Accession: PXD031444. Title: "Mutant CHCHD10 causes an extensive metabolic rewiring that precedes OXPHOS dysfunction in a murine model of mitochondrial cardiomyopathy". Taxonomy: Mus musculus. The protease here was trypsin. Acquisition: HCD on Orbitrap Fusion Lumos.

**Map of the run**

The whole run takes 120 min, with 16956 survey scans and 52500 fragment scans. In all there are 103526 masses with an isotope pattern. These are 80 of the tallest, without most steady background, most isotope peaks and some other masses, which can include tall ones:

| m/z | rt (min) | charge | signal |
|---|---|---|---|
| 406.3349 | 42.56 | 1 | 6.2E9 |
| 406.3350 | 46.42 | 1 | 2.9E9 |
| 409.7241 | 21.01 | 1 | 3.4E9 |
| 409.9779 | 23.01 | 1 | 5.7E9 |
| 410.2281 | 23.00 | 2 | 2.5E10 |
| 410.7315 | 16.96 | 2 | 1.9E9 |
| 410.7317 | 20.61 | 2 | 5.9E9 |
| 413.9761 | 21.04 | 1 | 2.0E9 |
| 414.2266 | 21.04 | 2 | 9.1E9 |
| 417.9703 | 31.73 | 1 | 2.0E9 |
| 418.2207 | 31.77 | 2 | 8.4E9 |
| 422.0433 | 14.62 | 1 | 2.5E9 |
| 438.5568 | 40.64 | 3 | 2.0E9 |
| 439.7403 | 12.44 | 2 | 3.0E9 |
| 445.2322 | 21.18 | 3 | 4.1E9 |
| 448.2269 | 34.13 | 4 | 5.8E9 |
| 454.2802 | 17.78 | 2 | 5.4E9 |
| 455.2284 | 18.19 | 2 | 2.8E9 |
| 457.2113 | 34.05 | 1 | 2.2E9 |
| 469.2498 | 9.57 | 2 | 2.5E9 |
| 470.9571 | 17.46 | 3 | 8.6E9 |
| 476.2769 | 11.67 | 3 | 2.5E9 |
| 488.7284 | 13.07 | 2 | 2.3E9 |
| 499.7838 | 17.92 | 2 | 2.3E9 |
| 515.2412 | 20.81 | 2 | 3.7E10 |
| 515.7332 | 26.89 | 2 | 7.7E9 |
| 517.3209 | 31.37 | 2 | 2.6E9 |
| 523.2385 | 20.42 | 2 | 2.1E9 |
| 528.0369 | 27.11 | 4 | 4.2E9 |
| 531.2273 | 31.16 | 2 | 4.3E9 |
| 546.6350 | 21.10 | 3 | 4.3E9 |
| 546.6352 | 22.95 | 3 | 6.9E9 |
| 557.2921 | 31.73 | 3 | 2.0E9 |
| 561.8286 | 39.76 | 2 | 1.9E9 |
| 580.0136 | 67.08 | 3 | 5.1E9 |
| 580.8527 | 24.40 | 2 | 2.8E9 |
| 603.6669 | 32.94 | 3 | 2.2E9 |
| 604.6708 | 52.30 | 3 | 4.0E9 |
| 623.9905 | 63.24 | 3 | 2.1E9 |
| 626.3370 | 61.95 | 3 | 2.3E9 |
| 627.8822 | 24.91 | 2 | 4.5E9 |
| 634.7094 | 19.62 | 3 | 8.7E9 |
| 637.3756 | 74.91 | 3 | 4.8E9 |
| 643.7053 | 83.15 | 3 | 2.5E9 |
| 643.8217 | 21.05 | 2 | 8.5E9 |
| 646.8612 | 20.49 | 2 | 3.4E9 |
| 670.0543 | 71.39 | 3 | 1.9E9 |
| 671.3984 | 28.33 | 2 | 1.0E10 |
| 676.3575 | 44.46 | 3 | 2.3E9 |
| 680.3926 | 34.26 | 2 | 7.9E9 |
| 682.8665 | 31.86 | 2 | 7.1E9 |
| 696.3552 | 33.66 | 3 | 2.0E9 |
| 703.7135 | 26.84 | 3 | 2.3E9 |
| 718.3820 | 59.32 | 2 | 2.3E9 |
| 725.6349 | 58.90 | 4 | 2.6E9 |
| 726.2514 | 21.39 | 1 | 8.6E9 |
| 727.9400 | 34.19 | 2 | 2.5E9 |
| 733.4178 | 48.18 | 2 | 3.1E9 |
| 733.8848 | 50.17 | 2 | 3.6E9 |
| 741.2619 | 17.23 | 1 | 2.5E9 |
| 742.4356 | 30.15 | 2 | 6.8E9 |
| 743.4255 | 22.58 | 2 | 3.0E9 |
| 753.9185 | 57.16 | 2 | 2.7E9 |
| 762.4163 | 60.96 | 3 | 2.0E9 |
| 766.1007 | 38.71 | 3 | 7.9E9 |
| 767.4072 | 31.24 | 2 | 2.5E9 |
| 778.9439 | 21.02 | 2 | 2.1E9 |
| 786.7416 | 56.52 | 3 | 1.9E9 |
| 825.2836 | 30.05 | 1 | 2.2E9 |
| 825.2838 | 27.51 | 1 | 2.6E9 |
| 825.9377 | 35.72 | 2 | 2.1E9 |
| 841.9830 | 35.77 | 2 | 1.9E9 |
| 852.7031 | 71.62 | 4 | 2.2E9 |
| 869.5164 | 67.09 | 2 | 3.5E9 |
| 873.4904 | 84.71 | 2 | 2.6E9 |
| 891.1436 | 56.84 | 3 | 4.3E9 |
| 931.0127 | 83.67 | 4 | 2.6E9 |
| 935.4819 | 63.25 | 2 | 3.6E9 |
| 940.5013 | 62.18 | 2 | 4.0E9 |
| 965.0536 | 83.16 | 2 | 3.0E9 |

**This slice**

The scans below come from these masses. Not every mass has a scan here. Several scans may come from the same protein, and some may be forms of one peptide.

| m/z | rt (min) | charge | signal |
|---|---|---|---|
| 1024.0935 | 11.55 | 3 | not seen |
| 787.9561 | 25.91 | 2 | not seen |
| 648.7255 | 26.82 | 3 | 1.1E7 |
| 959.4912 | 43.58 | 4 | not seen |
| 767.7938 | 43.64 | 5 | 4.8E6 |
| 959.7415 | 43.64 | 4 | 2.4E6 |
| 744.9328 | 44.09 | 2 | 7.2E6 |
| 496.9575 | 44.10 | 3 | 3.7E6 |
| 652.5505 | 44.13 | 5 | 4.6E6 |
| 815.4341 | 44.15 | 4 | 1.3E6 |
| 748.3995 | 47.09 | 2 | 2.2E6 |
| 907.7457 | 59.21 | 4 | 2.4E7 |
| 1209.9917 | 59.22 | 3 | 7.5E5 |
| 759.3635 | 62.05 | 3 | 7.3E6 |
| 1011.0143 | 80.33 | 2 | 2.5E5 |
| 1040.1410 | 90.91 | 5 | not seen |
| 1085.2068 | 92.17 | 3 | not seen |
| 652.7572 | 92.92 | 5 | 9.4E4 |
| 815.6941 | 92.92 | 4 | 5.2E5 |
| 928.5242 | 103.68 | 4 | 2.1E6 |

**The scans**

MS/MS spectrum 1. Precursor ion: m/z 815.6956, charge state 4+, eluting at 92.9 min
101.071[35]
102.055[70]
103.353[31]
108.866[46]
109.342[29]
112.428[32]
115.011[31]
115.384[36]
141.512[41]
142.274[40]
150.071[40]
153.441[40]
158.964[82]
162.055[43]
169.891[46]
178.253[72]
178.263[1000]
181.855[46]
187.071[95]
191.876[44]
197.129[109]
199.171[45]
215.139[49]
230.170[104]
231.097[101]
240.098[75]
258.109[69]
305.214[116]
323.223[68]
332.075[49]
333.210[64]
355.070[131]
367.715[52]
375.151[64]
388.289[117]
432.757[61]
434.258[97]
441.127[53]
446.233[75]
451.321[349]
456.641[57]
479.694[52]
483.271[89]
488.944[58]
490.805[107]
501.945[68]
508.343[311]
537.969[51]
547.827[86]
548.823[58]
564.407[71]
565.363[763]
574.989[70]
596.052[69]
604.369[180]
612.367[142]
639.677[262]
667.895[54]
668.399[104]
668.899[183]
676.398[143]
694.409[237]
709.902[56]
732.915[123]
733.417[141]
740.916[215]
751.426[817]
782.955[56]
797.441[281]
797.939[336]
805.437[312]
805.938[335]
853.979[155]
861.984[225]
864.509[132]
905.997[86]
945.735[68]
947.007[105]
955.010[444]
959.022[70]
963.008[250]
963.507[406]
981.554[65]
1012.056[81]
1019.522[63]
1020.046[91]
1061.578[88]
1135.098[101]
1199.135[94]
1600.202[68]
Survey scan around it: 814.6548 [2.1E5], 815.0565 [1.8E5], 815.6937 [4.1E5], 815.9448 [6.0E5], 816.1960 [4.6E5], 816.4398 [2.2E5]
Hits:
1. (+304.21)-ENK(+304.21)NLQEEISDLTDQVSLSGK(+304.21) [90%]
From: Myosin-7B (Myh7b, A2AQP0)
Peak identities: immonium Q = 101.071; immonium E = 102.055; whole tag = 305.214; b1+ = 434.258; y1+ = 451.321; b3++ = 490.805; y2+ = 508.343; b4++ = 547.827; b5++ = 604.369; b6++ = 668.399; y10++ = 676.398; b7++ = 732.915; b7++ M+1 = 733.417; b8++ = 797.441; b8++ M+1 = 797.939; b9++ = 853.979; b11++ = 955.010; y15++ = 963.008; y15++ M+1 = 963.507

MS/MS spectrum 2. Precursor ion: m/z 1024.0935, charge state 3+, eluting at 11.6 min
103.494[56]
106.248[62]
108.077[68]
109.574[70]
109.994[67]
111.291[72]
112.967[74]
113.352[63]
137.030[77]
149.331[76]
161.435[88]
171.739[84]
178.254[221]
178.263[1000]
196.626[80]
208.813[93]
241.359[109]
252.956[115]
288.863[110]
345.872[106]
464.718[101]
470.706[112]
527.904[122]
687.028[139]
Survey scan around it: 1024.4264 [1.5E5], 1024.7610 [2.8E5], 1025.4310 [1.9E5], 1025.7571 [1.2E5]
Hits: unassigned

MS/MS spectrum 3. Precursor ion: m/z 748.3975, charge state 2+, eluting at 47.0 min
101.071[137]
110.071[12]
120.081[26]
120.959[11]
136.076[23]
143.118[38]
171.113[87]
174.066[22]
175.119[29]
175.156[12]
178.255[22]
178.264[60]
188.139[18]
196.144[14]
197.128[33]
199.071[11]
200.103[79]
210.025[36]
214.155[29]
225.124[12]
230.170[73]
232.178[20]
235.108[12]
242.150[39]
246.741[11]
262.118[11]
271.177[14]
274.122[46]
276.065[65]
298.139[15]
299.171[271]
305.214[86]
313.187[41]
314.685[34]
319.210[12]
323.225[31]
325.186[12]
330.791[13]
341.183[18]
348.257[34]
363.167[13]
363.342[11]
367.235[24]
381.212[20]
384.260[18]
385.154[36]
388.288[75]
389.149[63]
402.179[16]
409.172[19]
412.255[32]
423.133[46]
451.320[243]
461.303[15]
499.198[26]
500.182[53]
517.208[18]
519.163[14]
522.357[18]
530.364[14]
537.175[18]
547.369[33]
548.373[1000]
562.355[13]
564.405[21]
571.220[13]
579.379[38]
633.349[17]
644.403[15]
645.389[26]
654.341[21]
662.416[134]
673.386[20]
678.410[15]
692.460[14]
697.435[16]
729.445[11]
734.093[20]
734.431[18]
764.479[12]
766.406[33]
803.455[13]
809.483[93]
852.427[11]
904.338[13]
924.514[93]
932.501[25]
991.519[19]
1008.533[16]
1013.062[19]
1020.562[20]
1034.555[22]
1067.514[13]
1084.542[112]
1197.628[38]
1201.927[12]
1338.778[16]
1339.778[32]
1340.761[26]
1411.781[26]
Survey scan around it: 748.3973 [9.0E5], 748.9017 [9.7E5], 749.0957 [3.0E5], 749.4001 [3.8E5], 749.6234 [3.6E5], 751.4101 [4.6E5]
Hits:
1. VAQLC(+57.02)DFNPK(+304.21) [99%]
From: Clathrin light chain B (Cltb, Q6IRU5)
Peak identities: immonium Q = 101.071; immonium F = 120.081; a2+ = 143.118; b2+ = 171.113; int. AQ = 200.103; int. QL-CO = 214.155; int. QL = 242.150; int. FN = 262.118; a3+ = 271.177; int. LC(+57.02) = 274.122; int. C(+57.02)D = 276.065; b3+ = 299.171; whole tag = 305.214; int. AQL = 313.187; a4+ = 384.260; int. LC(+57.02)D = 389.149; int. QLC(+57.02) = 402.179; b4+ = 412.255; int. C(+57.02)DF = 423.133; y1+ = 451.320; int. QLC(+57.02)D = 517.208; y2-H2O+ = 530.364; int. C(+57.02)DFN = 537.175; y2+ = 548.373; y3-H2O+ = 644.403; y3-NH3+ = 645.389; y8-H2O++ = 654.341; y3+ = 662.416; y4+ = 809.483; y5+ = 924.514; y6-NH3+ = 1067.514; y6+ = 1084.542; y7+ = 1197.628

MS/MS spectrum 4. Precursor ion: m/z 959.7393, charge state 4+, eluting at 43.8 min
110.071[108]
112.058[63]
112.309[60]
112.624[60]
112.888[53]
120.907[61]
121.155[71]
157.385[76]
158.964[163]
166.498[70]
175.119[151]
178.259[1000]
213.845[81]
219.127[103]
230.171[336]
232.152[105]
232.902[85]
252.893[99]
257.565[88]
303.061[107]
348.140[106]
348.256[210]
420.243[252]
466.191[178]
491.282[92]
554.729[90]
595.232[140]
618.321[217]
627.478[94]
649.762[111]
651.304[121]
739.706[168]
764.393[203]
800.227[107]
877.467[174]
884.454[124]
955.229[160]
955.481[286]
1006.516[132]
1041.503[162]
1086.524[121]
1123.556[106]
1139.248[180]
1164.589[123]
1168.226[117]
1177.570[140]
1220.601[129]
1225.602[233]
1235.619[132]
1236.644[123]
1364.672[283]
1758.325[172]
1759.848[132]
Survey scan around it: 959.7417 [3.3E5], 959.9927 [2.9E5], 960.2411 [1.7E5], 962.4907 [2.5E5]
Hits:
1. (+304.21)-DAC(+57.02)IIEK(+304.21)GEEHC(+57.02)GHLIEAHK(+304.21)EC(+57.02)MR as its M+1 isotope [99%]
From: Cytochrome c oxidase copper chaperone (Cox17, P56394)
Peak identities: immonium H = 110.071; y1+ = 175.119; b1+ = 420.243; y3+ = 466.191; b2+ = 491.282; y4+ = 595.232; y7++ = 618.321; b3+ = 651.304; b4+ = 764.393; b5+ = 877.467; y12-NH3++ = 884.454; p-NH3++++ = 955.229; p-NH3++++ M+1 = 955.481; b6+ = 1006.516; y14++ = 1041.503; y23+++ = 1139.248; y6+ = 1164.589; y7+ = 1235.619; y8+ = 1364.672

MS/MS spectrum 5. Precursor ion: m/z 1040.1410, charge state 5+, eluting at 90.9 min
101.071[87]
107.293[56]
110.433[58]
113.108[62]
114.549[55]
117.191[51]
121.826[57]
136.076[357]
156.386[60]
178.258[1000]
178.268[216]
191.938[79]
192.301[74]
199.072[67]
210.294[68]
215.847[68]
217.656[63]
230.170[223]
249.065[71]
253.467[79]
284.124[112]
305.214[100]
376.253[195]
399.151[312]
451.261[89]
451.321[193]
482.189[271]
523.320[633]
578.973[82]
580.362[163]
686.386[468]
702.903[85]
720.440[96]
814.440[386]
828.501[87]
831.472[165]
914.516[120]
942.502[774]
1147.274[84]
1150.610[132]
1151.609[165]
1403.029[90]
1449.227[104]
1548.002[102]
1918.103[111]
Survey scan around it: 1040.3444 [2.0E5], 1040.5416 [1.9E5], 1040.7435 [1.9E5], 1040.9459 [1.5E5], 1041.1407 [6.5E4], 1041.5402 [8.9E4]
Hits:
1. (+304.21)-AFYQQPDADTIGYVASEEAFVK(+304.21)ESK(+304.21)EETPGTEWEK(+304.21) [60%]
2. something else [40%]
From: Clathrin light chain B (Cltb, Q6IRU5), if the peptide is right
Peak identities: immonium Q = 101.071; immonium Y = 136.076; int. PDA = 284.124; whole tag = 305.214; b1+ = 376.253; int. PDAD = 399.151; y1+ = 451.321; b2+ = 523.320; y2+ = 580.362; b3+ = 686.386; b4+ = 814.440; b5+ = 942.502; y7+ = 1150.610; y7+ M+1 = 1151.609

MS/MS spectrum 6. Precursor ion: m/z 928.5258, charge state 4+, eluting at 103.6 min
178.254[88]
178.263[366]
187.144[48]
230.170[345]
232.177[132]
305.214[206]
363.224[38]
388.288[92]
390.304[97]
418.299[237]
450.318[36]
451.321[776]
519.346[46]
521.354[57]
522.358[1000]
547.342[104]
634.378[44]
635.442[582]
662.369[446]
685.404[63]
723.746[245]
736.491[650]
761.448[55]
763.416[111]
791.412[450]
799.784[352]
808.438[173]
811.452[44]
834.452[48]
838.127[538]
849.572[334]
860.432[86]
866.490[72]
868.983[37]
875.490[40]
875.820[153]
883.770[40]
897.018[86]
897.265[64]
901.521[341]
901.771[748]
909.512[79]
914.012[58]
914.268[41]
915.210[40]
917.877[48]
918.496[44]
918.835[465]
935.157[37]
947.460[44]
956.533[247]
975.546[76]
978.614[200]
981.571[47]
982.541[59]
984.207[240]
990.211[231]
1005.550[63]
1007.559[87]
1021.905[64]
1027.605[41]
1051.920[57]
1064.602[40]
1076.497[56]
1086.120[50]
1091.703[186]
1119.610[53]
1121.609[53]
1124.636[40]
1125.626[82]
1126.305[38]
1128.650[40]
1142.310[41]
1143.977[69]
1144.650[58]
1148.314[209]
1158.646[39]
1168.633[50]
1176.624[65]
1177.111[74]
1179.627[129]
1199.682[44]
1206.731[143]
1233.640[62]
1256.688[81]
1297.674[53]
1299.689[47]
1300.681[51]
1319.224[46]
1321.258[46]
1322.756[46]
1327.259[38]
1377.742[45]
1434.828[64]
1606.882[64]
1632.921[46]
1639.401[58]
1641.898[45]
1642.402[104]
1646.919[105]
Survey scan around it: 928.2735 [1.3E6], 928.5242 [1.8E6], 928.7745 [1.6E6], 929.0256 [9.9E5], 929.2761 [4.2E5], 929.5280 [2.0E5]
Hits:
1. (+304.21)-LEDEC(+57.02)TELK(+304.21)K(+304.21)DIDDLELTLAK(+304.21) as its M+3 isotope [99%]
From: Myosin-7B (Myh7b, A2AQP0)
Peak identities: whole tag = 305.214; a1+ = 390.304; b1+ = 418.299; y1+ = 451.321; a2+ = 519.346; y2+ = 522.358; b2+ = 547.342; a3+ = 634.378; y3+ = 635.442; b3+ = 662.369; y4+ = 736.491; a4+ = 763.416; b4+ = 791.412; y5+ = 849.572; y6+ = 978.614; y7+ = 1091.703; y8+ = 1206.731; b14-NH3++ = 1300.681; y10+ = 1434.828

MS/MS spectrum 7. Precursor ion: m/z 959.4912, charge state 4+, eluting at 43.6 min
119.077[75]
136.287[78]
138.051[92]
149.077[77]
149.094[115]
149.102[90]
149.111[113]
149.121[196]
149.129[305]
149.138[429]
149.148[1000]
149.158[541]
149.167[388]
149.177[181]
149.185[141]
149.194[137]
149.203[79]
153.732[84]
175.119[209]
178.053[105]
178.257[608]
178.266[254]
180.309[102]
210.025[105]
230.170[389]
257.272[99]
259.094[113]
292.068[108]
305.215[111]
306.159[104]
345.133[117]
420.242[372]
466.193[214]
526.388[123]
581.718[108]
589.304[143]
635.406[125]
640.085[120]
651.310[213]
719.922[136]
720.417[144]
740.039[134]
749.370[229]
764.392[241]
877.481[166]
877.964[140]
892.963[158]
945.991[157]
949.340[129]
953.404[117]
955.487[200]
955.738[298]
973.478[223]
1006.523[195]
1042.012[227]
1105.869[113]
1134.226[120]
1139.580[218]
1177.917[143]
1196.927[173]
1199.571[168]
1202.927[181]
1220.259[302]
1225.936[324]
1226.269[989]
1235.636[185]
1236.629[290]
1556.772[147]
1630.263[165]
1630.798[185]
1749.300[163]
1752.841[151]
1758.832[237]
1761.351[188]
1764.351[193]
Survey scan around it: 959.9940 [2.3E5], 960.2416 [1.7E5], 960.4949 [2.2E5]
Hits:
1. (+304.21)-DAC(+57.02)IIEK(+304.21)GEEHC(+57.02)GHLIEAHK(+304.21)EC(+57.02)MR [99%]
From: Cytochrome c oxidase copper chaperone (Cox17, P56394)
Peak identities: y1+ = 175.119; whole tag = 305.215; y2+ = 306.159; b1+ = 420.242; y3+ = 466.193; b3+ = 651.310; b7++ = 719.922; b4+ = 764.392; b5+ = 877.481; y12++ = 892.963; b11++ = 945.991; b6+ = 1006.523; y7+ = 1235.636

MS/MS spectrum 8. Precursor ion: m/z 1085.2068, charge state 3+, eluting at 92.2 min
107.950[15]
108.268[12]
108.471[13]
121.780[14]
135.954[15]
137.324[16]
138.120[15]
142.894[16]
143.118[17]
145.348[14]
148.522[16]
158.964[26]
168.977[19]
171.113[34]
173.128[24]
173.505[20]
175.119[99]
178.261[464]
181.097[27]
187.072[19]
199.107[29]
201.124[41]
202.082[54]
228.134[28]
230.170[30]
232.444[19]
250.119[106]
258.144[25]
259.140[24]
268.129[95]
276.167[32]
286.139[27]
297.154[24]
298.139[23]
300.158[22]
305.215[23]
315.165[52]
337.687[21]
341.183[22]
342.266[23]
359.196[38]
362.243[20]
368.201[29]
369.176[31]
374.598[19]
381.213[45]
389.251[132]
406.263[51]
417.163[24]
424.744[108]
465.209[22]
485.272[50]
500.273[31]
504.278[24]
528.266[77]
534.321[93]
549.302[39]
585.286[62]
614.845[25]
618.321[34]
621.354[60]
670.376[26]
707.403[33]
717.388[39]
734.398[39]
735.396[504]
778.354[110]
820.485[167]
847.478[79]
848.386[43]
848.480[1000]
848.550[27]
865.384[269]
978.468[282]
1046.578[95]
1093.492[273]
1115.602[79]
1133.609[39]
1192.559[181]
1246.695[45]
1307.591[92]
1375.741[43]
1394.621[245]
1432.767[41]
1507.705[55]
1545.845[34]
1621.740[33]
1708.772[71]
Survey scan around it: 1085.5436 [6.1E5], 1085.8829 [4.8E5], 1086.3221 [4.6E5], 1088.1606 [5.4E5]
Hits:
1. (+304.21)-TQSNLPTSLEGLSNLSDVDLSC(+57.02)NDLTR [90%]
From: Protein flightless-1 homolog (Flii, Q9JJ28)
Peak identities: int. GL-CO = 143.118; int. GL = 171.113; int. SL-CO = 173.128; y1+ = 175.119; int. PT-H2O = 181.097; int. EG = 187.072; int. PT = 199.107; int. SL = 201.124; int. SN = 202.082; int. NL = 228.134; int. GLS = 258.144; y2-NH3+ = 259.140; int. PTS-H2O = 268.129; y2+ = 276.167; int. PTS = 286.139; int. SNL-H2O = 297.154; int. LEG = 300.158; whole tag = 305.215; int. SNL = 315.165; y3+ = 389.251; b1+ = 406.263; int. SDVD = 417.163; y4+ = 504.278; int. PTSLE = 528.266; b2+ = 534.321; int. PTSLEG = 585.286; y5+ = 618.321; b3+ = 621.354; a4+ = 707.403; b4-H2O+ = 717.388; b4+ = 735.396; y6+ = 778.354; a5+ = 820.485; b5+ = 848.480; y7+ = 865.384; y8+ = 978.468; b7+ = 1046.578; y9+ = 1093.492; b8-H2O+ = 1115.602; b8+ = 1133.609; y10+ = 1192.559; b9+ = 1246.695; y11+ = 1307.591; b10+ = 1375.741; y12+ = 1394.621; b11+ = 1432.767; y13+ = 1507.705; b12+ = 1545.845; y14+ = 1621.740; y15+ = 1708.772

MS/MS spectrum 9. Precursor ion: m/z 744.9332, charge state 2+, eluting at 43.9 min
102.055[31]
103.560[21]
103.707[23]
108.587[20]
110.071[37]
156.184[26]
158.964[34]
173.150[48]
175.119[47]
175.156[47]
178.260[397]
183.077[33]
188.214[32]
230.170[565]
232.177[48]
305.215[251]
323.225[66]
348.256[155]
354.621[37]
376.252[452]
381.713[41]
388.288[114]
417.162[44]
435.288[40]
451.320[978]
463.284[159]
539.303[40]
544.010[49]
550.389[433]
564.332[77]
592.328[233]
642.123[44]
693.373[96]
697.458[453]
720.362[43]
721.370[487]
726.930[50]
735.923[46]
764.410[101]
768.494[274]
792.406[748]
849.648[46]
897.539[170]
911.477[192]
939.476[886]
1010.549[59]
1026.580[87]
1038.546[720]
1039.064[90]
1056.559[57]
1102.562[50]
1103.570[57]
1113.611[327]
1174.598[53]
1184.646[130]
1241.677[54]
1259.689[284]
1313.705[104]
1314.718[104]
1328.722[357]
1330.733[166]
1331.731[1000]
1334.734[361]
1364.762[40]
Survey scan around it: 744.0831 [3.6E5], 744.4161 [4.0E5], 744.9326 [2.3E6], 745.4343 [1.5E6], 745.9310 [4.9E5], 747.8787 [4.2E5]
Hits:
1. (+304.21)-ASEEAFVK(+304.21) [99%]
From: Clathrin light chain B (Cltb, Q6IRU5)
Peak identities: immonium E = 102.055; whole tag = 305.215; a1+ = 348.256; b1+ = 376.252; int. SEEA = 417.162; a2+ = 435.288; y1+ = 451.320; b2+ = 463.284; y2+ = 550.389; a3+ = 564.332; b3+ = 592.328; a4+ = 693.373; y3+ = 697.458; b4+ = 721.370; p-H2O++ = 735.923; a5+ = 764.410; y4+ = 768.494; b5+ = 792.406; y5+ = 897.539; a6+ = 911.477; b6+ = 939.476; a7+ = 1010.549; y6+ = 1026.580; b7+ = 1038.546; y7+ = 1113.611

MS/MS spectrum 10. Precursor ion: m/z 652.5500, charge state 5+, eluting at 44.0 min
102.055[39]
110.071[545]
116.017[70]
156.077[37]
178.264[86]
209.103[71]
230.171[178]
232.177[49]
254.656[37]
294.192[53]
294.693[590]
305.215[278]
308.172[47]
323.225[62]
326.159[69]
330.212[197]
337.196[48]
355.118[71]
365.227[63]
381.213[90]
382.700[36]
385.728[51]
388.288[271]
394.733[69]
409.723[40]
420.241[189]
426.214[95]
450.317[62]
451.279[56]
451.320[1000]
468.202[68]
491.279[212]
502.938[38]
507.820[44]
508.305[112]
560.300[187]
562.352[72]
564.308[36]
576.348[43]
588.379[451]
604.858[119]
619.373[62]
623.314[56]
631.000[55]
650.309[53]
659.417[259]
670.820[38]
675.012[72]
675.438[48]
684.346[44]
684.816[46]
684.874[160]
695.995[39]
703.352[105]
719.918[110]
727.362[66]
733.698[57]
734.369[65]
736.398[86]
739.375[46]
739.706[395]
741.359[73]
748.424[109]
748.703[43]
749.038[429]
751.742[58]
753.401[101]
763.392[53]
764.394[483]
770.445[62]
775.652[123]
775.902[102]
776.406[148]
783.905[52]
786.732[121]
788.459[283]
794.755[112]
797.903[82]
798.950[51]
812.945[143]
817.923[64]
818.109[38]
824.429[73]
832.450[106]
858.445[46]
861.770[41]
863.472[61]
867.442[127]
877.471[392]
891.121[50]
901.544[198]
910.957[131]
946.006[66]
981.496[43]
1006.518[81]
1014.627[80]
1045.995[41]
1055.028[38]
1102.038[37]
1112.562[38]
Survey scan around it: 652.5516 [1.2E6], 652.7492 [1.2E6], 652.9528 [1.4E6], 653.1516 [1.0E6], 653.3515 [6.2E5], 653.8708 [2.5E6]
Against scan 7, the neutral mass is about 576.22 Da lighter. Recurring here: that scan's b1+, b4+, b5+, b6+, b7++ and b11++. Moved by the same mass, divided by the ion's charge: scan 7's y7+ to 659.417 (y3+ here), y12++ to 604.858 (y8++ here).
Hits:
1. (+304.21)-DAC(+57.02)IIEK(+304.21)GEEHC(+57.02)GHLIEAHK(+304.21) [99%]
From: Cytochrome c oxidase copper chaperone (Cox17, P56394)
Peak identities: immonium E = 102.055; immonium H = 110.071; int. AH = 209.103; y2++ = 294.693; whole tag = 305.215; int. GHL = 308.172; y3++ = 330.212; int. HC(+57.02)G = 355.118; y4-H2O++ = 385.728; y4++ = 394.733; b1+ = 420.241; y5++ = 451.279; y1+ = 451.320; int. C(+57.02)GHL = 468.202; b2+ = 491.279; y6++ = 507.820; int. EK(+304.21) = 562.352; y7++ = 576.348; y2+ = 588.379; y8++ = 604.858; int. EK(+304.21)G = 619.373; a3+ = 623.314; b11+++ = 631.000; y3+ = 659.417; int. IEK(+304.21) = 675.438; b12+++ = 684.346; y9++ = 684.874; b13+++ = 703.352; b7++ = 719.918; a4+ = 736.398; b8++ = 748.424; b14+++ = 749.038; y14+++ = 751.742; y10++ = 753.401; b4+ = 764.394; y4-H2O+ = 770.445; b15+++ = 786.732; y4+ = 788.459; y15+++ = 794.755; b9++ = 812.945; y11++ = 817.923; b16+++ = 824.429; y16+++ = 832.450; b17+++ = 867.442; b5+ = 877.471; b18+++ = 891.121; y5+ = 901.544; y13++ = 910.957; b11++ = 946.006; b6+ = 1006.518; y6+ = 1014.627

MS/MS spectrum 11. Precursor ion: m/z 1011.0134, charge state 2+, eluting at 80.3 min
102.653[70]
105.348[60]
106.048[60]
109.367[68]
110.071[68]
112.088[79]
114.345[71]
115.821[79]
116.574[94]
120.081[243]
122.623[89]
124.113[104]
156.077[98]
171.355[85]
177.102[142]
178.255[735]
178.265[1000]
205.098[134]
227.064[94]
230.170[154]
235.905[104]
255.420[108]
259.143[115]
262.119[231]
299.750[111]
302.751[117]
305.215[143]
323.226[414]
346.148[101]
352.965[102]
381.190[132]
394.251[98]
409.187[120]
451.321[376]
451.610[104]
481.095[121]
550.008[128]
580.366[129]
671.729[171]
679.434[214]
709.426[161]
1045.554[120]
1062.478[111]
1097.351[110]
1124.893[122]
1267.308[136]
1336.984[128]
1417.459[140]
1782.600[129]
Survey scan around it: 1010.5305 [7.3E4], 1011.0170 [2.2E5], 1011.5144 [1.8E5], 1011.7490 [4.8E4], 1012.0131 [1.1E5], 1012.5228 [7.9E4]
Hits:
1. GFGFVTFENEDVVEK(+304.21) [90%]
From: RNA-binding protein Musashi homolog 2 (Msi2, Q920Q6)
Peak identities: immonium F = 120.081; a2+ = 177.102; b2+ = 205.098; b3+ = 262.119; whole tag = 305.215; a4+ = 381.190; b4+ = 409.187; y1+ = 451.321; y2+ = 580.366; y3+ = 679.434

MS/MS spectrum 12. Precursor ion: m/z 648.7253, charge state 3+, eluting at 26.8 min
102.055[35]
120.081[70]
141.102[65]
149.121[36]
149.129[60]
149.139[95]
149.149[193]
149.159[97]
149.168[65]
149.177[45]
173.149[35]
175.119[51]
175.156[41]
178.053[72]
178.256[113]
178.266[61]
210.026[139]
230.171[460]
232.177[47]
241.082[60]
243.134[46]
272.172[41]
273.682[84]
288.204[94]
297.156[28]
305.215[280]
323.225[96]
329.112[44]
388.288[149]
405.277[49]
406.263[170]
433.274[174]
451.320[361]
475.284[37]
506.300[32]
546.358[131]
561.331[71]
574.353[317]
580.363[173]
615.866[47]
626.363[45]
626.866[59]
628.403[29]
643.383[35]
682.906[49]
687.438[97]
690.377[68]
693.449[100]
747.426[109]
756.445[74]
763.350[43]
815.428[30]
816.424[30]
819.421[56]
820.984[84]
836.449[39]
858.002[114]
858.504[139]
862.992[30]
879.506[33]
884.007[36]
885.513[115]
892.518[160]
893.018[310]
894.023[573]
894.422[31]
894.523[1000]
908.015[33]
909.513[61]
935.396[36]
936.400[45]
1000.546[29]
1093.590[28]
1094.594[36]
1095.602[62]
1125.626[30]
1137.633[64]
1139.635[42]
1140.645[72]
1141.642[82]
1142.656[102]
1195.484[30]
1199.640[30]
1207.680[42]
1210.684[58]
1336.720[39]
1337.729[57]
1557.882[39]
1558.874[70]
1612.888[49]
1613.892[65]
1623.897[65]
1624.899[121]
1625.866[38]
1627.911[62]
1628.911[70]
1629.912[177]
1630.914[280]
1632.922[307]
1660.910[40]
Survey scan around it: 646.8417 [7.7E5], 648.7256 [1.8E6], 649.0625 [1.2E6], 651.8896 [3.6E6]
Hits:
1. (+304.21)-QQEEK(+304.21)IEK(+304.21) [90%]
From: Tubulin-specific chaperone A (Tbca, P48428)
Peak identities: immonium E = 102.055; whole tag = 305.215; a1+ = 405.277; b1+ = 433.274; y1+ = 451.320; b2+ = 561.331; y2+ = 580.363; b5++ = 626.363; b5++ M+1 = 626.866; b6++ = 682.906; b3+ = 690.377; y3+ = 693.449; b7++ = 747.426; y7++ = 756.445; b4+ = 819.421

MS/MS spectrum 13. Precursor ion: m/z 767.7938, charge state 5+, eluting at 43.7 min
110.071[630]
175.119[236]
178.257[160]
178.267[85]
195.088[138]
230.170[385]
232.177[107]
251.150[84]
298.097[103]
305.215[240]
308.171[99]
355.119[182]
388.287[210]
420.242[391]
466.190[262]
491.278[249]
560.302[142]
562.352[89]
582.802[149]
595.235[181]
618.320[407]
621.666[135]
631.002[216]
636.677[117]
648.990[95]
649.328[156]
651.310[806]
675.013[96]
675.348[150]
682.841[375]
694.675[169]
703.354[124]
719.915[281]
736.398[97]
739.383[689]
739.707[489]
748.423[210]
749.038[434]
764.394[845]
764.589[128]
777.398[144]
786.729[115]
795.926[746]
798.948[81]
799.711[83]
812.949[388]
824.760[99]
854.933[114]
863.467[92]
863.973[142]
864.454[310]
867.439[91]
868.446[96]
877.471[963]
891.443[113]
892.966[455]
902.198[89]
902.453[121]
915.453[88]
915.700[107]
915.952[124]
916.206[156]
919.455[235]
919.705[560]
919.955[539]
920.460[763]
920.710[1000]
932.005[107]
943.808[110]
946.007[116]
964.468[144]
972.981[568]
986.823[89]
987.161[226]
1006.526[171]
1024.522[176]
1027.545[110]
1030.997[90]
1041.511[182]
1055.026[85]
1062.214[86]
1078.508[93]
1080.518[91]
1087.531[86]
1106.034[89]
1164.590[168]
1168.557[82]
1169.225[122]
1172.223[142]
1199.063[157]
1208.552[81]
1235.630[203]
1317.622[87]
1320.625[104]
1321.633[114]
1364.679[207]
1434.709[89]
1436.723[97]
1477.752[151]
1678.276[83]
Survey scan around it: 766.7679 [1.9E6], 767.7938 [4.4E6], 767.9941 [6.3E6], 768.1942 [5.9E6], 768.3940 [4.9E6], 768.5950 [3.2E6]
The same neutral mass as scan 7, in a different charge state and at about the same time. Shared peaks include that scan's b4+, b5+, b6+, b7++, y1+, y3+, y7+ and y12++.
Hits:
1. (+304.21)-DAC(+57.02)IIEK(+304.21)GEEHC(+57.02)GHLIEAHK(+304.21)EC(+57.02)MR [99%]
From: Cytochrome c oxidase copper chaperone (Cox17, P56394)
Peak identities: immonium H = 110.071; y1+ = 175.119; int. GH = 195.088; int. HL = 251.150; int. HC(+57.02) = 298.097; whole tag = 305.215; int. GHL = 308.171; int. HC(+57.02)G = 355.119; b1+ = 420.242; y3+ = 466.190; b2+ = 491.278; int. EK(+304.21) = 562.352; y6++ = 582.802; y4+ = 595.235; y7++ = 618.320; b11+++ = 631.002; y13+++ = 648.990; y13+++ M+1 = 649.328; b3+ = 651.310; y8++ = 682.841; y14+++ = 694.675; b13+++ = 703.354; b7++ = 719.915; a4+ = 736.398; y9++ = 739.383; b8++ = 748.423; b14+++ = 749.038; b4+ = 764.394; b15+++ = 786.729; y10++ = 795.926; y17+++ = 799.711; b9++ = 812.949; y11++ = 864.454; b17+++ = 867.439; b5+ = 877.471; y12++ = 892.966; y18+++ = 943.808; y13-NH3++ = 964.468; y13++ = 972.981; y19+++ = 986.823; y19+++ M+1 = 987.161; b6+ = 1006.526; y20+++ = 1024.522; y5+ = 1027.545; y14++ = 1041.511; y21+++ = 1062.214; y15++ = 1106.034; y6+ = 1164.590; y17++ = 1199.063; y7+ = 1235.630; y8+ = 1364.679; y9+ = 1477.752

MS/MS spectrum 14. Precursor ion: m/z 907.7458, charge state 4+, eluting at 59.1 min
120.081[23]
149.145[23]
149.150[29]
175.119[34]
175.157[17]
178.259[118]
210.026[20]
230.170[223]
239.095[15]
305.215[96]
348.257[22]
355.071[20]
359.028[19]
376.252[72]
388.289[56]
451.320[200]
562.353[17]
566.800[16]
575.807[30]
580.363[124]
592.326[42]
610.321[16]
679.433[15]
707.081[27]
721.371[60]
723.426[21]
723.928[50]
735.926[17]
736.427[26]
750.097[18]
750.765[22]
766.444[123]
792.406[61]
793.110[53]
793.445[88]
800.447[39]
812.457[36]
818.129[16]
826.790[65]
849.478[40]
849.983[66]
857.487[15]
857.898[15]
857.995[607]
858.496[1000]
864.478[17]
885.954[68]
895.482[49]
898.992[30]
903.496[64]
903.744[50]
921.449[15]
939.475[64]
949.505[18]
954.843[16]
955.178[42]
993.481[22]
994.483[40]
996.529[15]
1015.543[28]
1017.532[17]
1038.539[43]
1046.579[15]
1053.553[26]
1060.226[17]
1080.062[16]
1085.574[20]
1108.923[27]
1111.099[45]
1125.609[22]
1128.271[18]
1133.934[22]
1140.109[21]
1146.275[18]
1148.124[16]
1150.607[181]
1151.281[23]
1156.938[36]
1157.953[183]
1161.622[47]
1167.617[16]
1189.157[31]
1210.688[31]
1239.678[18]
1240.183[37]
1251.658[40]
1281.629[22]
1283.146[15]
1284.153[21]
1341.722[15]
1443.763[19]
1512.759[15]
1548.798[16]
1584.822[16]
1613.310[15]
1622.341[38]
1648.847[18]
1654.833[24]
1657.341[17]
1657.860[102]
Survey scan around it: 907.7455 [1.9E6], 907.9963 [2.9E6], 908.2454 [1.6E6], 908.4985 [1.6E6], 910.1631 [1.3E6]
Relative to scan 9, the neutral mass is about 2139.10 Da heavier. Recurring here: scan 9's b1+, b3+, b4+, b5+, b6+, b7+ and y1+.
Hits:
1. (+304.21)-ASEEAFVK(+304.21)ESK(+304.21)EETPGTEWEK(+304.21) [99%]
From: Clathrin light chain B (Cltb, Q6IRU5)
Peak identities: immonium F = 120.081; whole tag = 305.215; a1+ = 348.257; b1+ = 376.252; y1+ = 451.320; y2-H2O+ = 562.353; y7-H2O++ = 566.800; y7++ = 575.807; y2+ = 580.363; b3+ = 592.326; b11+++ = 707.081; b4+ = 721.371; b8++ = 735.926; b8++ M+1 = 736.427; b12+++ = 750.097; y3+ = 766.444; b5+ = 792.406; b13+++ = 793.110; b13+++ M+1 = 793.445; b9++ = 800.447; b14+++ = 826.790; y4+ = 895.482; p-NH3++++ = 903.496; p-NH3++++ M+1 = 903.744; b6+ = 939.475; b18+++ = 954.843; b18+++ M+1 = 955.178; y5+ = 996.529; b7+ = 1038.539; y6+ = 1053.553; y7+ = 1150.607; b13++ = 1189.157; b14++ = 1239.678; b14++ M+1 = 1240.183; y8+ = 1251.658

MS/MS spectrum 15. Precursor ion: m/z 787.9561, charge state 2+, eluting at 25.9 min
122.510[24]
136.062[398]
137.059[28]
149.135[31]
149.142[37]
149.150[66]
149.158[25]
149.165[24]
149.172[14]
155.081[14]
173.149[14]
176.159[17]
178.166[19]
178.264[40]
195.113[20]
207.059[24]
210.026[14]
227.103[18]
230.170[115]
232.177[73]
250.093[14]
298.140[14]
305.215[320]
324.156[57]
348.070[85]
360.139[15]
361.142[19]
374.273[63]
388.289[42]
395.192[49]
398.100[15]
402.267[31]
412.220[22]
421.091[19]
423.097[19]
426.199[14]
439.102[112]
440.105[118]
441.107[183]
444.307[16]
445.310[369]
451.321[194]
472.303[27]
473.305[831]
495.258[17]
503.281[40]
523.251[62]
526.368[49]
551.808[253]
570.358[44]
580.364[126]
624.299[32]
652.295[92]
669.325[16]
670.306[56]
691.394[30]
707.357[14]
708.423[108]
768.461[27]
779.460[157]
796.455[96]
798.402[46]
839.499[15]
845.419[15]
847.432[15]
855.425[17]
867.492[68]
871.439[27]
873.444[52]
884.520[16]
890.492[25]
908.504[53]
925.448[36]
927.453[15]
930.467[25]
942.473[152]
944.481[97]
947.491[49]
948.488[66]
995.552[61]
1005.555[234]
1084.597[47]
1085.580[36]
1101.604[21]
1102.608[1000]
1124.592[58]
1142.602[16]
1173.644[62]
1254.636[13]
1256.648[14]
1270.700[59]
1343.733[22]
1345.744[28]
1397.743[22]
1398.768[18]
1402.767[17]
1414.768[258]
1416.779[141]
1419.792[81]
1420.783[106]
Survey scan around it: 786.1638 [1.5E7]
Hits:
1. (+304.21)-PAPPEAQEK(+304.21) [99%]
From: Cytochrome c oxidase copper chaperone (Cox17, P56394)
Peak identities: int. PP = 195.113; int. PE = 227.103; int. PEA = 298.140; whole tag = 305.215; int. PPE = 324.156; a1+ = 374.273; int. APPE = 395.192; b1+ = 402.267; int. PEAQ = 426.199; a2+ = 445.310; y1+ = 451.321; b2+ = 473.305; y6++ = 503.281; int. PPEAQ = 523.251; y7++ = 551.808; b3+ = 570.358; y2+ = 580.364; int. PPEAQE = 652.295; y3-NH3+ = 691.394; y3+ = 708.423; a5+ = 768.461; y4+ = 779.460; b5+ = 796.455; a6+ = 839.499; b6+ = 867.492; y5-H2O+ = 890.492; y5+ = 908.504; b7+ = 995.552; y6+ = 1005.555; y7-H2O+ = 1084.597; y7-NH3+ = 1085.580; y7+ = 1102.608; b8+ = 1124.592; y8+ = 1173.644

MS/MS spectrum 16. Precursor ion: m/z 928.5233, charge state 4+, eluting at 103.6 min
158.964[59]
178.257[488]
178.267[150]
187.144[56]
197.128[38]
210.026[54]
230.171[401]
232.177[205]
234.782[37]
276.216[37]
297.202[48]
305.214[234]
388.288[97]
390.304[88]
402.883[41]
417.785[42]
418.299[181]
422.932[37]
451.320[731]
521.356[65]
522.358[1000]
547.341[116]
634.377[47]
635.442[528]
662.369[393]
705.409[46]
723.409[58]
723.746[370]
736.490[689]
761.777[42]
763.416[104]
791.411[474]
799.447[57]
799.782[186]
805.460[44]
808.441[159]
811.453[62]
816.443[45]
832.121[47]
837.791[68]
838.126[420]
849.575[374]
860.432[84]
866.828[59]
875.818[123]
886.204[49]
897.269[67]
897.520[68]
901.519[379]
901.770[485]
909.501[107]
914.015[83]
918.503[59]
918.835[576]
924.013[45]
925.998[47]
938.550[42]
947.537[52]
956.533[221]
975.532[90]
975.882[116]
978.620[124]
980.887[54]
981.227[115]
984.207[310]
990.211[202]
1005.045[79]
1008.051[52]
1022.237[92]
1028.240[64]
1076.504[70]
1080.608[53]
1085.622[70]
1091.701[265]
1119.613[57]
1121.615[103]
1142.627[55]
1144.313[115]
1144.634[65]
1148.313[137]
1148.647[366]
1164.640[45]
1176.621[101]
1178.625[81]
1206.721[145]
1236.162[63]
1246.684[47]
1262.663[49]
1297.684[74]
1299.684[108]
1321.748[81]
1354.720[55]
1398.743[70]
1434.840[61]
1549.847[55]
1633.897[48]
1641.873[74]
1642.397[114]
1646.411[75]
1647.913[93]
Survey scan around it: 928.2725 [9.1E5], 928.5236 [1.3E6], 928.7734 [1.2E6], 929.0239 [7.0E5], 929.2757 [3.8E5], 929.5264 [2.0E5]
Hits:
1. (+304.21)-LEDEC(+57.02)TELK(+304.21)K(+304.21)DIDDLELTLAK(+304.21) as its M+3 isotope [90%]
From: Myosin-7B (Myh7b, A2AQP0)
Peak identities: whole tag = 305.214; a1+ = 390.304; b1+ = 418.299; y1+ = 451.320; y2+ = 522.358; b2+ = 547.341; a3+ = 634.377; y3+ = 635.442; b3+ = 662.369; y4+ = 736.490; a4+ = 763.416; b4+ = 791.411; y5+ = 849.575; y15+++ = 886.204; y6+ = 978.620; y7+ = 1091.701; y8+ = 1206.721; y9+ = 1321.748; y10+ = 1434.840

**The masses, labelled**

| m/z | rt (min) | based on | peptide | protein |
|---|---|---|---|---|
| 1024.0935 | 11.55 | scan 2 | no label | - |
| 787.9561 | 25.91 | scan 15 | (+304.21)-PAPPEAQEK(+304.21) | Cox17 |
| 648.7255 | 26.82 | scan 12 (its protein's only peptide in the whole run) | (+304.21)-QQEEK(+304.21)IEK(+304.21) | Tbca (rests on one peptide) |
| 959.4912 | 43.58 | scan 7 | (+304.21)-DAC(+57.02)IIEK(+304.21)GEEHC(+57.02)GHLIEAHK(+304.21)EC(+57.02)MR | Cox17 |
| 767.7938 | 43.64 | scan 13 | (+304.21)-DAC(+57.02)IIEK(+304.21)GEEHC(+57.02)GHLIEAHK(+304.21)EC(+57.02)MR | Cox17 |
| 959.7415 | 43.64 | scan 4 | (+304.21)-DAC(+57.02)IIEK(+304.21)GEEHC(+57.02)GHLIEAHK(+304.21)EC(+57.02)MR as its M+1 isotope | Cox17 |
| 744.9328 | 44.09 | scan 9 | (+304.21)-ASEEAFVK(+304.21) | Cltb |
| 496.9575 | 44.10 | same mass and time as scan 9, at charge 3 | (+304.21)-ASEEAFVK(+304.21) | Cltb |
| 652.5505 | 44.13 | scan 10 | (+304.21)-DAC(+57.02)IIEK(+304.21)GEEHC(+57.02)GHLIEAHK(+304.21) | Cox17 |
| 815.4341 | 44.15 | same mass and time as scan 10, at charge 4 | (+304.21)-DAC(+57.02)IIEK(+304.21)GEEHC(+57.02)GHLIEAHK(+304.21) | Cox17 |
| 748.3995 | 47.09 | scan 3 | VAQLC(+57.02)DFNPK(+304.21) | Cltb |
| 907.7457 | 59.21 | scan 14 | (+304.21)-ASEEAFVK(+304.21)ESK(+304.21)EETPGTEWEK(+304.21) | Cltb |
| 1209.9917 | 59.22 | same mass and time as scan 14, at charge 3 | (+304.21)-ASEEAFVK(+304.21)ESK(+304.21)EETPGTEWEK(+304.21) | Cltb |
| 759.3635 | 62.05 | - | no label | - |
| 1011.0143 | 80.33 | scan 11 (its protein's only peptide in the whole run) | GFGFVTFENEDVVEK(+304.21) | Msi2 (rests on one peptide) |
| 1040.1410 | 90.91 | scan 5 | (+304.21)-AFYQQPDADTIGYVASEEAFVK(+304.21)ESK(+304.21)EETPGTEWEK(+304.21) (uncertain) | Cltb, if the peptide is right |
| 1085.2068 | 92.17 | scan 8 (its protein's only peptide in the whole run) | (+304.21)-TQSNLPTSLEGLSNLSDVDLSC(+57.02)NDLTR | Flii (rests on one peptide) |
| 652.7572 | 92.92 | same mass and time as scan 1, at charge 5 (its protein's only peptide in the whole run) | (+304.21)-ENK(+304.21)NLQEEISDLTDQVSLSGK(+304.21) | Myh7b (rests on one peptide) |
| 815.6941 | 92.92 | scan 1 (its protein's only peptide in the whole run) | (+304.21)-ENK(+304.21)NLQEEISDLTDQVSLSGK(+304.21) | Myh7b (rests on one peptide) |
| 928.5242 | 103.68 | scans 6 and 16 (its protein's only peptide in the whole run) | (+304.21)-LEDEC(+57.02)TELK(+304.21)K(+304.21)DIDDLELTLAK(+304.21) as its M+3 isotope | Myh7b (rests on one peptide) |

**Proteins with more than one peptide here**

- Scans 1, 6 and 16: 2 peptides of Myosin-7B (Myh7b, A2AQP0). These scans cover residues 950-970 and 1508-1528 of its 1941 residues.
- Scans 3, 9 and 14: 3 peptides of Clathrin light chain B (Cltb, Q6IRU5). These scans cover residues 174-204 of its 229 residues. Scan 5 may belong here too.
- Scans 4, 7, 10, 13 and 15: 3 peptides of Cytochrome c oxidase copper chaperone (Cox17, P56394). These scans cover residues 9-17 and 34-57 of its 63 residues.